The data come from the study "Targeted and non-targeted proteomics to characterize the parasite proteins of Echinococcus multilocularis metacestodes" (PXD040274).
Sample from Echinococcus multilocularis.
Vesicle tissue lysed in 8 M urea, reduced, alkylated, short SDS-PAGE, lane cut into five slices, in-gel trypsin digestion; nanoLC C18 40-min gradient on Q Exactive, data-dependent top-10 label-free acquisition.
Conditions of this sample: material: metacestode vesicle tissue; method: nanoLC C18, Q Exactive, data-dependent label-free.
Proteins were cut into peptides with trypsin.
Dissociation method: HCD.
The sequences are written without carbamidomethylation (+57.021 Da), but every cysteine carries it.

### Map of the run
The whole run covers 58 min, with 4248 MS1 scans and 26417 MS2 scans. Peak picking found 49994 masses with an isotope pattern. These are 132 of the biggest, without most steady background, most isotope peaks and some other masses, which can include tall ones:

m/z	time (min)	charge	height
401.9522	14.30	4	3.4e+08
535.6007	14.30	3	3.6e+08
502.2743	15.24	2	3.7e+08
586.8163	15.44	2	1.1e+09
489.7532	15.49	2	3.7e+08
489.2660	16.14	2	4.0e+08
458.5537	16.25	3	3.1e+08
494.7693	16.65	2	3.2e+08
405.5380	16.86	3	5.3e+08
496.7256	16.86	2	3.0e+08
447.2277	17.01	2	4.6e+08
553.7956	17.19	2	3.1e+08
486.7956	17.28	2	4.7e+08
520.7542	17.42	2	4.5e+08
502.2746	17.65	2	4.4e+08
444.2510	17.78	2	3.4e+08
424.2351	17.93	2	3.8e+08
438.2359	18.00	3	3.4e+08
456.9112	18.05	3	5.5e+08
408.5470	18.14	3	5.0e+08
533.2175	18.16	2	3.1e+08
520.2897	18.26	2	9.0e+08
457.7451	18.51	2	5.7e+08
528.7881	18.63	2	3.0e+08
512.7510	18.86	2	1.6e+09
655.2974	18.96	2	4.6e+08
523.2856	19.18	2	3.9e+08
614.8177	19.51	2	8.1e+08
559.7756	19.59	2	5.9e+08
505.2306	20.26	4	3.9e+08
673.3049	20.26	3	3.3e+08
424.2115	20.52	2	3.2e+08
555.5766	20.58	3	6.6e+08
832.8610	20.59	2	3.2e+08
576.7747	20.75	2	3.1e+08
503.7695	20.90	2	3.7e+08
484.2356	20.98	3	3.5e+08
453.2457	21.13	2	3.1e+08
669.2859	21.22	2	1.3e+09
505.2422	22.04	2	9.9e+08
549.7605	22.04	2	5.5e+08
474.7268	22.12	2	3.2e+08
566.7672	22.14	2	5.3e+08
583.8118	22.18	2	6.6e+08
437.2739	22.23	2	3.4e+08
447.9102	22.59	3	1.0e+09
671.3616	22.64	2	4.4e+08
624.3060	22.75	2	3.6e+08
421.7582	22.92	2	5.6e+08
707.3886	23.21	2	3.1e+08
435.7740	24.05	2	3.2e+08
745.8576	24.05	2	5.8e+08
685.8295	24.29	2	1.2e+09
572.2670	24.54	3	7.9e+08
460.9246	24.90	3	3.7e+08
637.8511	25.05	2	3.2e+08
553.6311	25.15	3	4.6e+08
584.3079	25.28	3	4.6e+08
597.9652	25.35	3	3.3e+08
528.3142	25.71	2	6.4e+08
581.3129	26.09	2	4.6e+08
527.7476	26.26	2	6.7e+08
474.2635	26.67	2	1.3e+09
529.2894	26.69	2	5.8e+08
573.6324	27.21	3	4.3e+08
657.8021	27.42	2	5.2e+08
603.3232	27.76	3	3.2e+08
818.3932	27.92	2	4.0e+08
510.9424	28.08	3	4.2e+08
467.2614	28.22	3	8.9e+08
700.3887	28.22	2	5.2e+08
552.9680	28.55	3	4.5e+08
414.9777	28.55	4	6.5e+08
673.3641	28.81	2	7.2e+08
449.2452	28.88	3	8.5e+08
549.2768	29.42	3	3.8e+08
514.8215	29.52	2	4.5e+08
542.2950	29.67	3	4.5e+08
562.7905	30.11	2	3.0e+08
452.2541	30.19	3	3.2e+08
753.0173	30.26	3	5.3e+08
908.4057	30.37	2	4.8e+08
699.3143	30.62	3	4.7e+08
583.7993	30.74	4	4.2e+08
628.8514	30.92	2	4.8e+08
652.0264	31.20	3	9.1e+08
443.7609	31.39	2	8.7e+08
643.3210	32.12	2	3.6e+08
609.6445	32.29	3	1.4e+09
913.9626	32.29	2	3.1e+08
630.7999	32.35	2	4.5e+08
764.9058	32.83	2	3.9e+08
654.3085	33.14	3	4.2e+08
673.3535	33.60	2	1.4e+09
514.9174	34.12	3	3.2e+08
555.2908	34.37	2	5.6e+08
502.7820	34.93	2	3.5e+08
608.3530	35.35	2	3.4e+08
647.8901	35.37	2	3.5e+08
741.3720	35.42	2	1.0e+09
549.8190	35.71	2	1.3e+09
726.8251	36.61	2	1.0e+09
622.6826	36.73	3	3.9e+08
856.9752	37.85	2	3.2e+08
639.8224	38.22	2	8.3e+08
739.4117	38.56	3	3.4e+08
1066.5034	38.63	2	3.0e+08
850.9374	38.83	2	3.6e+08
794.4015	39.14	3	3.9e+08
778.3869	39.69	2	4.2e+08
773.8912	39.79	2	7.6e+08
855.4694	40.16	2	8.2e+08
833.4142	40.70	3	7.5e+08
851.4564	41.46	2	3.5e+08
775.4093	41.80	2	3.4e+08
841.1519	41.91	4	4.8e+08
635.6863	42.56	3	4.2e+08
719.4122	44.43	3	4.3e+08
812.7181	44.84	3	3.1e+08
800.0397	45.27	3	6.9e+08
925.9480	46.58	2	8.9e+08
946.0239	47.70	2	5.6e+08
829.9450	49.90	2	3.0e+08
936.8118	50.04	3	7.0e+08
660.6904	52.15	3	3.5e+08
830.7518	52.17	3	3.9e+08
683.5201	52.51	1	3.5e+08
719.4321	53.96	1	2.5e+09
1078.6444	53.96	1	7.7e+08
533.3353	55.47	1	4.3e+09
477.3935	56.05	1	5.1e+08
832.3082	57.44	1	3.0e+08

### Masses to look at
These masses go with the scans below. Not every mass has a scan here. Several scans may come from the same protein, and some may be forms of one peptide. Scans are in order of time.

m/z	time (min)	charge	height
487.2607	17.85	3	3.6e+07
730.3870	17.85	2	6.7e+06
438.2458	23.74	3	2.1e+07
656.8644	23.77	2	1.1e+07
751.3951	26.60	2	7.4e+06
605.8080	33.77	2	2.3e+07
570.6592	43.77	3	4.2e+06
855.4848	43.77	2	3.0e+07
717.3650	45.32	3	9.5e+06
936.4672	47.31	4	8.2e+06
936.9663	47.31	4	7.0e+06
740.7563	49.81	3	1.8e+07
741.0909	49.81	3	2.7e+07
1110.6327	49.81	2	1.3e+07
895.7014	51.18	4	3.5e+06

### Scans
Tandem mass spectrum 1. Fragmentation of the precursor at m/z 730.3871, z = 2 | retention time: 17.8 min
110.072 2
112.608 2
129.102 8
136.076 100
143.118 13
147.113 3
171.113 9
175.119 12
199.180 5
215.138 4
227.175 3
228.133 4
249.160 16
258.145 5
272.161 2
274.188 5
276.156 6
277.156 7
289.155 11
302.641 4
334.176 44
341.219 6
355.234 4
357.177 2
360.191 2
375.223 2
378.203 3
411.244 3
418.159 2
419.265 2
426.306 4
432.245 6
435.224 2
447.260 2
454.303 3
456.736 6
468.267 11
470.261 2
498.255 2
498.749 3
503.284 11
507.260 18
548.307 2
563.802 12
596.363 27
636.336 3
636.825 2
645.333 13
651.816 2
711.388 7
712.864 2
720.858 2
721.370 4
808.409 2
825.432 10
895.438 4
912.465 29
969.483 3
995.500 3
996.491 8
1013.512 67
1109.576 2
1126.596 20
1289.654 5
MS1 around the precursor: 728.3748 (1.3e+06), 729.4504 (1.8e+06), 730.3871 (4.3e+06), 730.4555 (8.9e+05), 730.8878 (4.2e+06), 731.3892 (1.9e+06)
Best match: GLYITSNDKGHVR (very high, 99%)
Fragment assignments:
- 175.119: y1 +R
- 274.188: y2 +V
- 411.244: y3 +H
- 468.267: y4 +G
- 596.363: y5 +K
- 711.388: y6 +D
- 825.432: y7 +N
- 912.465: y8 +S
- 456.736: y8²⁺
- 1013.512: y9 +T
- 507.260: y9²⁺
- 1126.596: y10 +I
- 563.802: y10²⁺
- 1289.654: y11 +Y
- 645.333: y11²⁺
- 171.113: b2 +GL
- 334.176: b3 +Y
- 447.260: b4 +I
- 548.307: b5 +T
- 808.409: y7-NH3
- 895.438: y8-NH3
- 995.500: y9-H2O
- 996.491: y9-NH3
- 498.255: y9-H2O²⁺
- 498.749: y9-NH3²⁺
- 1109.576: y10-NH3
- 636.825: y11-NH3²⁺
- 143.118: a2
- 419.265: a4
- 215.138: internal IT
- 249.160: internal LY-CO
- 277.156: internal LY
- 360.191: internal YIT-H2O
- 378.203: internal YIT
- 418.159: internal TSND
- 110.072: H immonium
- 136.076: Y immonium

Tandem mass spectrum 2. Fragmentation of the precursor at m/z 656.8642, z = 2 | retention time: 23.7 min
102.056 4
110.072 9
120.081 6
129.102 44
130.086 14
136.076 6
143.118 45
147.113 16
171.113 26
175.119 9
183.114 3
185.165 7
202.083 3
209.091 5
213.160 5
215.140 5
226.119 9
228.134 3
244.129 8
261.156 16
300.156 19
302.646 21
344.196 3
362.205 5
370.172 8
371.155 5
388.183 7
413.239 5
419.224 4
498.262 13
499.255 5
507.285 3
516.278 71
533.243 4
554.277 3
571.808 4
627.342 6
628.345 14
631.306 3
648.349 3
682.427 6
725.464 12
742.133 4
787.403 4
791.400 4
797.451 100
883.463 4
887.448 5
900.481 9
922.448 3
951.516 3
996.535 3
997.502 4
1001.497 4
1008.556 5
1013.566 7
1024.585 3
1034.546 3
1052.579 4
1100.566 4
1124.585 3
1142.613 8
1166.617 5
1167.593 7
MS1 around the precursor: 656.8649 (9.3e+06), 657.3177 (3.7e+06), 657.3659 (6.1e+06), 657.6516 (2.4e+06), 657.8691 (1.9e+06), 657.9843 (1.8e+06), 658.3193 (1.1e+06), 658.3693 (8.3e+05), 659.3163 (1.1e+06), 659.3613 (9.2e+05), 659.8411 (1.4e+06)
Best match: GIEILRDPGTNK (very high, 99%)
Fragment assignments:
- 147.113: y1 +K
- 261.156: y2 +N
- 362.205: y3 +T
- 419.224: y4 +G
- 516.278: y5 +P
- 631.306: y6 +D
- 787.403: y7 +R
- 900.481: y8 +L
- 1013.566: y9 +I
- 507.285: y9²⁺
- 1142.613: y10 +E
- 571.808: y10²⁺
- 628.345: y11²⁺ +I
- 171.113: b2 +GI
- 300.156: b3 +E
- 413.239: b4 +I
- 682.427: b6 +LR
- 797.451: b7 +D
- 951.516: b9 +PG
- 1052.579: b10 +T
- 1166.617: b11 +N
- 129.102: y1-H2O
- 130.086: y1-NH3
- 244.129: y2-NH3
- 344.196: y3-H2O
- 498.262: y5-H2O
- 499.255: y5-NH3
- 883.463: y8-NH3
- 996.535: y9-NH3
- 1034.546: b10-H2O
- 143.118: a2
- 1024.585: a10
- 648.349: prec-NH3²⁺
- 370.172: internal PGTN
- 371.155: internal DPGT
- 102.056: E immonium

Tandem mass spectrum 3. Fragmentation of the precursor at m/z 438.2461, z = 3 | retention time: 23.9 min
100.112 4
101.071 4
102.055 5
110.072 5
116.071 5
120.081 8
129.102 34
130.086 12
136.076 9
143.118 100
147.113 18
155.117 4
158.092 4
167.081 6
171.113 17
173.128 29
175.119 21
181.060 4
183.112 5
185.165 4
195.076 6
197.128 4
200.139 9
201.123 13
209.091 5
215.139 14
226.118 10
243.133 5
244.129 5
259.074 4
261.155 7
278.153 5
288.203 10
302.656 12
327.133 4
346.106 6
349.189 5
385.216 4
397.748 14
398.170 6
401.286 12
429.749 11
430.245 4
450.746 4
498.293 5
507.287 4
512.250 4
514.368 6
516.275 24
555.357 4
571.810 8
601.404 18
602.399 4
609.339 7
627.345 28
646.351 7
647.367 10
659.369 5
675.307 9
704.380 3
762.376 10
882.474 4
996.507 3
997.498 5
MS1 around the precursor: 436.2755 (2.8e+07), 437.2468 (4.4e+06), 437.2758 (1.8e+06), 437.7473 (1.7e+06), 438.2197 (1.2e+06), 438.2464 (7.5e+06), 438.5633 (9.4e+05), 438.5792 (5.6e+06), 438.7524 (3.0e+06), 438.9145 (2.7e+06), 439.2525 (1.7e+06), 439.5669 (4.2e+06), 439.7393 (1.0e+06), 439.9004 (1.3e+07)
Same neutral mass as scan 2, in a different charge state and at about the same time. Shared peaks include that scan's b2, y1, y2, y5, y9²⁺ and y10²⁺.
Best match: GIEILRDPGTNK (very high, 99%)
Fragment assignments:
- 147.113: y1 +K
- 261.155: y2 +N
- 516.275: y5 +PGT
- 450.746: y8²⁺ +LRD
- 507.287: y9²⁺ +I
- 571.810: y10²⁺ +E
- 171.113: b2 +GI
- 129.102: y1-H2O
- 130.086: y1-NH3
- 244.129: y2-NH3
- 882.474: y8-H2O
- 143.118: a2
- 385.216: internal LRD
- 102.055: E immonium

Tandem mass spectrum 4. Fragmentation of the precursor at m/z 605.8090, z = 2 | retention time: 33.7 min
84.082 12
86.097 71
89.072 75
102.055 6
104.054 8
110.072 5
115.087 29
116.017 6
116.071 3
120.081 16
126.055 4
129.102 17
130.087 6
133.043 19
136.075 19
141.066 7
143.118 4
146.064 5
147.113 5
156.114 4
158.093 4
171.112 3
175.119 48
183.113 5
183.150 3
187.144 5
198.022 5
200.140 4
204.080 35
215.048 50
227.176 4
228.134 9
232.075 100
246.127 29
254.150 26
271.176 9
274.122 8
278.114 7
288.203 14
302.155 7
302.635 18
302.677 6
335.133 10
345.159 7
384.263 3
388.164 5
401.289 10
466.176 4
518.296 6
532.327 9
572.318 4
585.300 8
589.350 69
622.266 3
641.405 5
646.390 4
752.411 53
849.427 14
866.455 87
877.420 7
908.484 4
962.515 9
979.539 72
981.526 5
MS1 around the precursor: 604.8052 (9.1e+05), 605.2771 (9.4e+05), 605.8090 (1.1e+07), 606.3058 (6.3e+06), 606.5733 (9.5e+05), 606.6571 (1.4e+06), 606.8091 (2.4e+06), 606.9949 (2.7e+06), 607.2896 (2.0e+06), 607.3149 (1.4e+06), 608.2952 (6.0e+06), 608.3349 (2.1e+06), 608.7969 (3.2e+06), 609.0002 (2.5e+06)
Best match: ACLNYGMILR (very high, 99%)
Fragment assignments:
- 175.119: y1 +R
- 288.203: y2 +L
- 401.289: y3 +I
- 532.327: y4 +M
- 589.350: y5 +G
- 752.411: y6 +Y
- 866.455: y7 +N
- 979.539: y8 +L
- 232.075: b2 +AC
- 345.159: b3 +L
- 622.266: b5 +NY
- 158.093: y1-NH3
- 271.176: y2-NH3
- 384.263: y3-NH3
- 572.318: y5-NH3
- 849.427: y7-NH3
- 962.515: y8-NH3
- 204.080: a2
- 200.140: internal LN-CO
- 227.176: internal IL
- 228.134: internal LN
- 246.127: internal CL-CO
- 274.122: internal CL
- 278.114: internal NY
- 302.155: internal GMI
- 335.133: internal NYG
- 388.164: internal CLN
- 466.176: internal NYGM
- 86.097: L/I immonium
- 104.054: M immonium
- 133.043: C(cam) immonium
- 136.075: Y immonium

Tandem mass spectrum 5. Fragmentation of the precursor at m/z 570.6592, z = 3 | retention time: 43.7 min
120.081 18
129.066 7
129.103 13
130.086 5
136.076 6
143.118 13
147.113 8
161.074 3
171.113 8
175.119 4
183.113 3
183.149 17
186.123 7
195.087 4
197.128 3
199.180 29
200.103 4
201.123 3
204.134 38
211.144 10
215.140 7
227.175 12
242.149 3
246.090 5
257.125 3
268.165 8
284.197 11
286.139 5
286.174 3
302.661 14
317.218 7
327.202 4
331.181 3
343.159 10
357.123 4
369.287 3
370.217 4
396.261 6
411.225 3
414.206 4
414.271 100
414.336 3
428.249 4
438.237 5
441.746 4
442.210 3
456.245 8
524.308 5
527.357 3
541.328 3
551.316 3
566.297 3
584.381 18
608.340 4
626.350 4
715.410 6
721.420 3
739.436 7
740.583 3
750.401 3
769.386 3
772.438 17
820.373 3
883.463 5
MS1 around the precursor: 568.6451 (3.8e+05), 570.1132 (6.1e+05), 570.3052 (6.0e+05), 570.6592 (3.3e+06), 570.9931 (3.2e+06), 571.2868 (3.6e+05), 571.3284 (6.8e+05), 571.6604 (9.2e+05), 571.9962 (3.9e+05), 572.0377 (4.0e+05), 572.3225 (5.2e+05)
Best match: ILGLGDLGAQGMGIPIGK (high, 95%)
Fragment assignments:
- 147.113: y1 +K
- 204.134: y2 +G
- 317.218: y3 +I
- 414.271: y4 +P
- 527.357: y5 +I
- 584.381: y6 +G
- 715.410: y7 +M
- 772.438: y8 +G
- 227.175: b2 +IL
- 284.197: b3 +G
- 739.436: b8
- 129.103: y1-H2O
- 130.086: y1-NH3
- 186.123: y2-H2O
- 396.261: y4-H2O
- 883.463: y9-NH3
- 551.316: b6-H2O
- 721.420: b8-H2O
- 199.180: a2
- 129.066: internal GA
- 143.118: internal LG-CO
- 171.113: internal LG
- 183.149: internal IP-CO
- 200.103: internal AQ
- 211.144: internal IP
- 242.149: internal LGA
- 246.090: internal GMG
- 257.125: internal GAQ
- 268.165: internal GIP
- 286.139: internal LGD
- 343.159: internal GLGD

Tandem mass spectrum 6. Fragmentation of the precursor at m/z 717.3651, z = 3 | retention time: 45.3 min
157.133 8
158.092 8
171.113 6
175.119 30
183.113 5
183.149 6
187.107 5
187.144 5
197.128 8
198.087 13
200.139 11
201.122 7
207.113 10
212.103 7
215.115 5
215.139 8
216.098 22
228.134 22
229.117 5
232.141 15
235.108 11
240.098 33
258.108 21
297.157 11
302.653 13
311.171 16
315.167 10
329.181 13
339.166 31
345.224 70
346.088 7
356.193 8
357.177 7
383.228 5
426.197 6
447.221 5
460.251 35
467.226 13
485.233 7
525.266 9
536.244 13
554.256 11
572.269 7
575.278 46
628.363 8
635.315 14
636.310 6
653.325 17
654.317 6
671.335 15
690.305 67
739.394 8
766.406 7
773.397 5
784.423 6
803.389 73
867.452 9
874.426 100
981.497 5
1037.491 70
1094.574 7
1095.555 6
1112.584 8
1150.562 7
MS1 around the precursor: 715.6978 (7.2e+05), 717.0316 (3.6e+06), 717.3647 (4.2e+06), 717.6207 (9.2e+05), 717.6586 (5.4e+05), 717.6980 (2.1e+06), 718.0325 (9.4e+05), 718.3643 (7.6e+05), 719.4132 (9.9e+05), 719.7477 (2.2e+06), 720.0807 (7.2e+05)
Best match: EQVQSVLTNLYALDDDLGR picked at isotope +1 (very high, 99%)
Fragment assignments:
- 175.119: y1 +R
- 232.141: y2 +G
- 345.224: y3 +L
- 460.251: y4 +D
- 575.278: y5 +D
- 690.305: y6 +D
- 803.389: y7 +L
- 874.426: y8 +A
- 1037.491: y9 +Y
- 258.108: b2 +EQ
- 357.177: b3 +V
- 485.233: b4 +Q
- 572.269: b5 +S
- 671.335: b6 +V
- 784.423: b7 +L
- 1112.584: b10 +TNL
- 158.092: y1-NH3
- 215.115: y2-NH3
- 240.098: b2-H2O
- 339.166: b3-H2O
- 467.226: b4-H2O
- 554.256: b5-H2O
- 653.325: b6-H2O
- 766.406: b7-H2O
- 867.452: b8-H2O
- 981.497: b9-H2O
- 1094.574: b10-H2O
- 329.181: a3
- 171.113: internal LG
- 187.107: internal SV
- 187.144: internal LT-CO
- 197.128: internal LT-H2O
- 198.087: internal QS-H2O
- 200.139: internal QV-CO
- 201.122: internal LD-CO
- 207.113: internal YA-CO
- 215.139: internal LT
- 216.098: internal QS
- 228.134: internal QV
- 229.117: internal LD
- 235.108: internal YA
- 297.157: internal VQS-H2O
- 315.167: internal VQS
- 346.088: internal DDD
- 356.193: internal QVQ

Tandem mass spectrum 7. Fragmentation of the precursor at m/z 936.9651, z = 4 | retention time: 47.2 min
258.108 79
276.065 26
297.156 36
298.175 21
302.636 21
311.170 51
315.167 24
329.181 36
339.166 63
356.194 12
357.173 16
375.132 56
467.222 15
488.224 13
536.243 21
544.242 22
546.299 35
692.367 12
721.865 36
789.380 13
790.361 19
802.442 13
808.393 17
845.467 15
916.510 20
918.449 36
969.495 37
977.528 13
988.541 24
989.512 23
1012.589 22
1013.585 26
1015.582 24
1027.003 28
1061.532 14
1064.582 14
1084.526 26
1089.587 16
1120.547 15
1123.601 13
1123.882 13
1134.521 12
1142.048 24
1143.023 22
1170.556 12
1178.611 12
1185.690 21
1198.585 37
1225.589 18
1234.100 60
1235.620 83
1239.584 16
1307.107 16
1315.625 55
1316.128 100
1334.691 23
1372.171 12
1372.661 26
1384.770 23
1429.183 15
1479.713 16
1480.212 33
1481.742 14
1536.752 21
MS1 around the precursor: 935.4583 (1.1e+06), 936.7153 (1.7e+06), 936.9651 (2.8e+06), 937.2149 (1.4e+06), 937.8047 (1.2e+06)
Best match: EQVQSVLTNLYALDDDLGRYNTLMSLQDRNEK picked at isotope +3 (moderate, 70%); or EQVQSVLTN[Deamidated]LYALDDDLGRYNTLMSLQDRNEK picked at isotope +2 (very low, 25%)
Fragment assignments (top candidate):
- 546.299: y4
- 789.380: y6 +QD
- 989.512: y8 +SL
- 1120.547: y9 +M
- 1334.691: y11 +TL
- 969.495: y16²⁺
- 1027.003: y17²⁺ +D
- 1084.526: y18²⁺ +D
- 1142.048: y19²⁺ +D
- 1198.585: y20²⁺ +L
- 1234.100: y21²⁺ +A
- 1315.625: y22²⁺ +Y
- 1372.171: y23²⁺ +L
- 1429.183: y24²⁺ +N
- 1479.713: y25²⁺ +T
- 258.108: b2 +EQ
- 357.173: b3 +V
- 1225.589: y21-NH3²⁺
- 1307.107: y22-NH3²⁺
- 339.166: b3-H2O
- 467.222: b4-H2O
- 329.181: a3
- 297.156: internal VQS-H2O
- 315.167: internal VQS
- 356.194: internal QVQ
- 1316.128: y22²⁺+i
- 1372.661: y23²⁺+i
- 1480.212: y25²⁺+i

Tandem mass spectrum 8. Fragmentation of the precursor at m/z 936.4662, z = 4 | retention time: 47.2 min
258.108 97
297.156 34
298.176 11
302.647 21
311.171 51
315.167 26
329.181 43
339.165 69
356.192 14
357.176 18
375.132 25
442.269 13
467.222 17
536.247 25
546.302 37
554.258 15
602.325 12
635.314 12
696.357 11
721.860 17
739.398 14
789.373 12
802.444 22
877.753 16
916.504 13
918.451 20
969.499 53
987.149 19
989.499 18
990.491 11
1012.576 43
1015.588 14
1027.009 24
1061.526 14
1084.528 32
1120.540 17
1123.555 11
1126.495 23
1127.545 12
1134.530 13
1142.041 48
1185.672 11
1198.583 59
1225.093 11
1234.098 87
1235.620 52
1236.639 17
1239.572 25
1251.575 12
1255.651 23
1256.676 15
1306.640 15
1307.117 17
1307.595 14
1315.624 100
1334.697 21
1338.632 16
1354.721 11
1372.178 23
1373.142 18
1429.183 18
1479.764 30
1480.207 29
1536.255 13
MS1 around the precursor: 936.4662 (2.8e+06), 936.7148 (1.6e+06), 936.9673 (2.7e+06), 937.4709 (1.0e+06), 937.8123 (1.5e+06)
Best match: EQVQSVLTNLYALDDDLGRYNTLMSLQDRNEK picked at isotope +1 (very high, 98%)
Fragment assignments:
- 546.302: y4
- 789.373: y6 +QD
- 989.499: y8 +SL
- 1120.540: y9 +M
- 1334.697: y11 +TL
- 969.499: y16²⁺
- 1027.009: y17²⁺ +D
- 1084.528: y18²⁺ +D
- 1142.041: y19²⁺ +D
- 1198.583: y20²⁺ +L
- 1234.098: y21²⁺ +A
- 1315.624: y22²⁺ +Y
- 1372.178: y23²⁺ +L
- 1429.183: y24²⁺ +N
- 1536.255: y26²⁺ +LT
- 258.108: b2 +EQ
- 357.176: b3 +V
- 1225.093: y21-H2O²⁺
- 1306.640: y22-H2O²⁺
- 1307.117: y22-NH3²⁺
- 339.165: b3-H2O
- 467.222: b4-H2O
- 554.258: b5-H2O
- 329.181: a3
- 297.156: internal VQS-H2O
- 315.167: internal VQS
- 356.192: internal QVQ

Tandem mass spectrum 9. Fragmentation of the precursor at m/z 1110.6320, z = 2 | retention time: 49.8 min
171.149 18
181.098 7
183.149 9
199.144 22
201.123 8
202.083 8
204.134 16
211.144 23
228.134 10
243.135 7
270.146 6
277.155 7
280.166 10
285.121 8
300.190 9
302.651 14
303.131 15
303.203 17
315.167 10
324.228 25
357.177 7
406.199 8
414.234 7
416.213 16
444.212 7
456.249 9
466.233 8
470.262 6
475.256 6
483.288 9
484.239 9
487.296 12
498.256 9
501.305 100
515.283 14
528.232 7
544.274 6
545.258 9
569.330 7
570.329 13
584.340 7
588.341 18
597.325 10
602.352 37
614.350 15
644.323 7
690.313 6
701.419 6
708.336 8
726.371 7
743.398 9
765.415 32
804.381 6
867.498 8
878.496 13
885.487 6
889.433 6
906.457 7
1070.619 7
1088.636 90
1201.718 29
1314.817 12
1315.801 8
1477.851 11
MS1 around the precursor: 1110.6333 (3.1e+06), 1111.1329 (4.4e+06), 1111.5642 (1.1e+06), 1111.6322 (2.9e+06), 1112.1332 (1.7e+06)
Best match: VVTSNLEYLLPLIYTPTVGK (very high, 99%)
Fragment assignments:
- 204.134: y2 +GK
- 303.203: y3 +V
- 501.305: y5 +PT
- 602.352: y6 +T
- 765.415: y7 +Y
- 878.496: y8 +I
- 1088.636: y10 +PL
- 1201.718: y11 +L
- 1314.817: y12 +L
- 1477.851: y13 +Y
- 199.144: b2 +VV
- 300.190: b3 +T
- 614.350: b6 +SNL
- 743.398: b7 +E
- 906.457: b8 +Y
- 483.288: y5-H2O
- 584.340: y6-H2O
- 1070.619: y10-H2O
- 484.239: b5-NH3
- 597.325: b6-NH3
- 726.371: b7-NH3
- 889.433: b8-NH3
- 171.149: a2
- 183.149: internal LP-CO
- 201.123: internal VT
- 202.083: internal SN
- 211.144: internal LP
- 228.134: internal NL
- 243.135: internal LE
- 277.155: internal YL
- 285.121: internal TSN-H2O
- 303.131: internal TSN
- 315.167: internal SNL
- 324.228: internal LLP
- 357.177: internal NLE
- 406.199: internal LEY
- 416.213: internal TSNL
- 444.212: internal SNLE
- 475.256: internal IYTP
- 588.341: internal PLIYT

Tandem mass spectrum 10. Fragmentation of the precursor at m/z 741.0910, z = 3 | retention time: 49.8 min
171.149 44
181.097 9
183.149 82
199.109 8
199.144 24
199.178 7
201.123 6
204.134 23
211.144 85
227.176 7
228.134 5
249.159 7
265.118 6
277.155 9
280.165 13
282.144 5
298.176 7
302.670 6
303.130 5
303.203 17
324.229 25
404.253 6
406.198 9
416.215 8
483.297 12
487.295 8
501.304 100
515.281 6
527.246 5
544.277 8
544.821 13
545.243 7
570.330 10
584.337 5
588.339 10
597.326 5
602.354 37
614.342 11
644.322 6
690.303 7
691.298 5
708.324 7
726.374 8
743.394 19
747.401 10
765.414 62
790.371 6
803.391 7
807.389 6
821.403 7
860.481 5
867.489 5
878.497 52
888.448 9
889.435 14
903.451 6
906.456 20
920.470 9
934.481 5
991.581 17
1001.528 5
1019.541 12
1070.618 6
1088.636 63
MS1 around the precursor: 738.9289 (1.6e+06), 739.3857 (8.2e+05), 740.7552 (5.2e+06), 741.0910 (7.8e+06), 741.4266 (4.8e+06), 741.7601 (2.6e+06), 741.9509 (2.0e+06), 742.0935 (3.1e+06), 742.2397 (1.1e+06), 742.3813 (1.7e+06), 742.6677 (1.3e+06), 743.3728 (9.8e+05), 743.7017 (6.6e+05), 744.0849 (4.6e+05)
Best match: VVTSNLEYLLPLIYTPTVGK picked at isotope +1 (very high, 99%)
Fragment assignments:
- 204.134: y2 +GK
- 303.203: y3 +V
- 404.253: y4 +T
- 501.304: y5 +P
- 602.354: y6 +T
- 765.414: y7 +Y
- 878.497: y8 +I
- 991.581: y9 +L
- 1088.636: y10 +P
- 544.821: y10²⁺
- 199.144: b2 +VV
- 743.394: b7
- 906.456: b8 +Y
- 1019.541: b9 +L
- 483.297: y5-H2O
- 584.337: y6-H2O
- 747.401: y7-H2O
- 860.481: y8-H2O
- 487.295: y9-H2O²⁺
- 1070.618: y10-H2O
- 597.326: b6-NH3
- 726.374: b7-NH3
- 888.448: b8-H2O
- 889.435: b8-NH3
- 1001.528: b9-H2O
- 171.149: a2
- 181.097: internal TP-H2O
- 183.149: internal LP-CO
- 199.109: internal TP
- 201.123: internal VT
- 211.144: internal LP
- 227.176: internal LL
- 228.134: internal NL
- 249.159: internal YL-CO
- 265.118: internal YT
- 277.155: internal YL
- 280.165: internal PTV-H2O
- 298.176: internal PTV
- 303.130: internal TSN
- 324.229: internal LLP
- 406.198: internal LEY
- 416.215: internal TSNL
- 588.339: internal PLIYT

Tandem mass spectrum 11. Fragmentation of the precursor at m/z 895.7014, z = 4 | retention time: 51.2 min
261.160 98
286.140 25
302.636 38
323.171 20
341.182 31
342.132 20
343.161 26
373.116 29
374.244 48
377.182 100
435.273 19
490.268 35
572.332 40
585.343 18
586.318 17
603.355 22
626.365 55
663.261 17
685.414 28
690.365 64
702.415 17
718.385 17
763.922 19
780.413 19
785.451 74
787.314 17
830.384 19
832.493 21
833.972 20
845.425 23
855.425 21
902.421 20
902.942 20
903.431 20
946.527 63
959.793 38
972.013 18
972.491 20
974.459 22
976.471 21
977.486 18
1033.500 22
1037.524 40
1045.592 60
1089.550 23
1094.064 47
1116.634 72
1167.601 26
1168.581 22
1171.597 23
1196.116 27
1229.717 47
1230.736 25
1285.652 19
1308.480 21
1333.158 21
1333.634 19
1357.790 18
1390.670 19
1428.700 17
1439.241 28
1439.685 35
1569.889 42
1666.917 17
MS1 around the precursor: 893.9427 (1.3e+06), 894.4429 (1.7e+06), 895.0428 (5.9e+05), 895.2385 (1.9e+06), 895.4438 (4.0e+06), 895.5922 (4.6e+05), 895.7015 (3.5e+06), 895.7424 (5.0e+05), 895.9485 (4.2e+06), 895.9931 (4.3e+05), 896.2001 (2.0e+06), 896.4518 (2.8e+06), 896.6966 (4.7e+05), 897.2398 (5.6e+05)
Best match: TQFLLVPDCNGFLMEEDPDKLAVNFLHFLR picked at isotope +1 (moderate, 80%); or TQFLLVPDCN[Deamidated]GFLMEEDPDKLAVNFLHFLR (very low, 15%)
Fragment assignments (top candidate):
- 435.273: y3 +FLR
- 572.332: y4 +H
- 685.414: y5 +L
- 832.493: y6 +F
- 946.527: y7 +N
- 1045.592: y8 +V
- 1116.634: y9 +A
- 1229.717: y10 +L
- 1357.790: y11 +K
- 1569.889: y13 +PD
- 785.451: y13²⁺
- 972.013: y16²⁺ +EED
- 1037.524: y17²⁺ +M
- 1094.064: y18²⁺ +L
- 1167.601: y19²⁺ +F
- 1196.116: y20²⁺ +G
- 1333.158: y22²⁺ +CN
- 1390.670: y23²⁺ +D
- 959.793: y24³⁺ +P
- 377.182: b3 +TQF
- 490.268: b4 +L
- 603.355: b5 +L
- 702.415: b6 +V
- 1666.917: y14-H2O
- 833.972: y14-H2O²⁺
- 585.343: b5-H2O
- 586.318: b5-NH3
- 261.160: internal FL
- 341.182: internal PDK
- 342.132: internal EDP
- 373.116: internal PDC
- 374.244: internal FLL

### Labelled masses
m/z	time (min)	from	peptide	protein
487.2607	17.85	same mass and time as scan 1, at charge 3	GLYITSNDKGHVR	NADP dependent malic enzyme (A0A068Y3R1)
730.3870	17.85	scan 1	GLYITSNDKGHVR	NADP dependent malic enzyme (A0A068Y3R1)
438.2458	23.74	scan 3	GIEILRDPGTNK	NADP dependent malic enzyme (A0A068Y3R1)
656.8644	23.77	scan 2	GIEILRDPGTNK	NADP dependent malic enzyme (A0A068Y3R1)
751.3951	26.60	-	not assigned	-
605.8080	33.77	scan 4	ACLNYGMILR	NADP dependent malic enzyme (A0A068Y3R1)
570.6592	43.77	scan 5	ILGLGDLGAQGMGIPIGK	NADP dependent malic enzyme (A0A068Y3R1)
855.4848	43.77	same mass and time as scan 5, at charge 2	ILGLGDLGAQGMGIPIGK	NADP dependent malic enzyme (A0A068Y3R1)
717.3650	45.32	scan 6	EQVQSVLTNLYALDDDLGR picked at isotope +1	NADP dependent malic enzyme (A0A068Y3R1)
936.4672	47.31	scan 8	EQVQSVLTNLYALDDDLGRYNTLMSLQDRNEK picked at isotope +1	NADP dependent malic enzyme (A0A068Y3R1)
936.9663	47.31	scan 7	EQVQSVLTNLYALDDDLGRYNTLMSLQDRNEK picked at isotope +3 (uncertain)	NADP dependent malic enzyme (A0A068Y3R1)
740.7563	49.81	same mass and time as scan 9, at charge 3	VVTSNLEYLLPLIYTPTVGK	NADP dependent malic enzyme (A0A068Y3R1)
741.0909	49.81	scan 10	VVTSNLEYLLPLIYTPTVGK picked at isotope +1	NADP dependent malic enzyme (A0A068Y3R1)
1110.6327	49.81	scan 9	VVTSNLEYLLPLIYTPTVGK	NADP dependent malic enzyme (A0A068Y3R1)
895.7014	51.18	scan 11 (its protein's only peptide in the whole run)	TQFLLVPDCNGFLMEEDPDKLAVNFLHFLR picked at isotope +1 (uncertain)	Protein NDRG3 (A0A087W0Q4) (rests on one peptide)

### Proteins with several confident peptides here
- Scans 1, 2, 3, 4, 5, 6, 7, 8, 9 and 10: 7 peptides of NADP dependent malic enzyme (EmuJ_000695200, A0A068Y3R1). These scans cover residues 20-31, 58-89, 94-123, 127-139 and 161-178 of its 571 residues.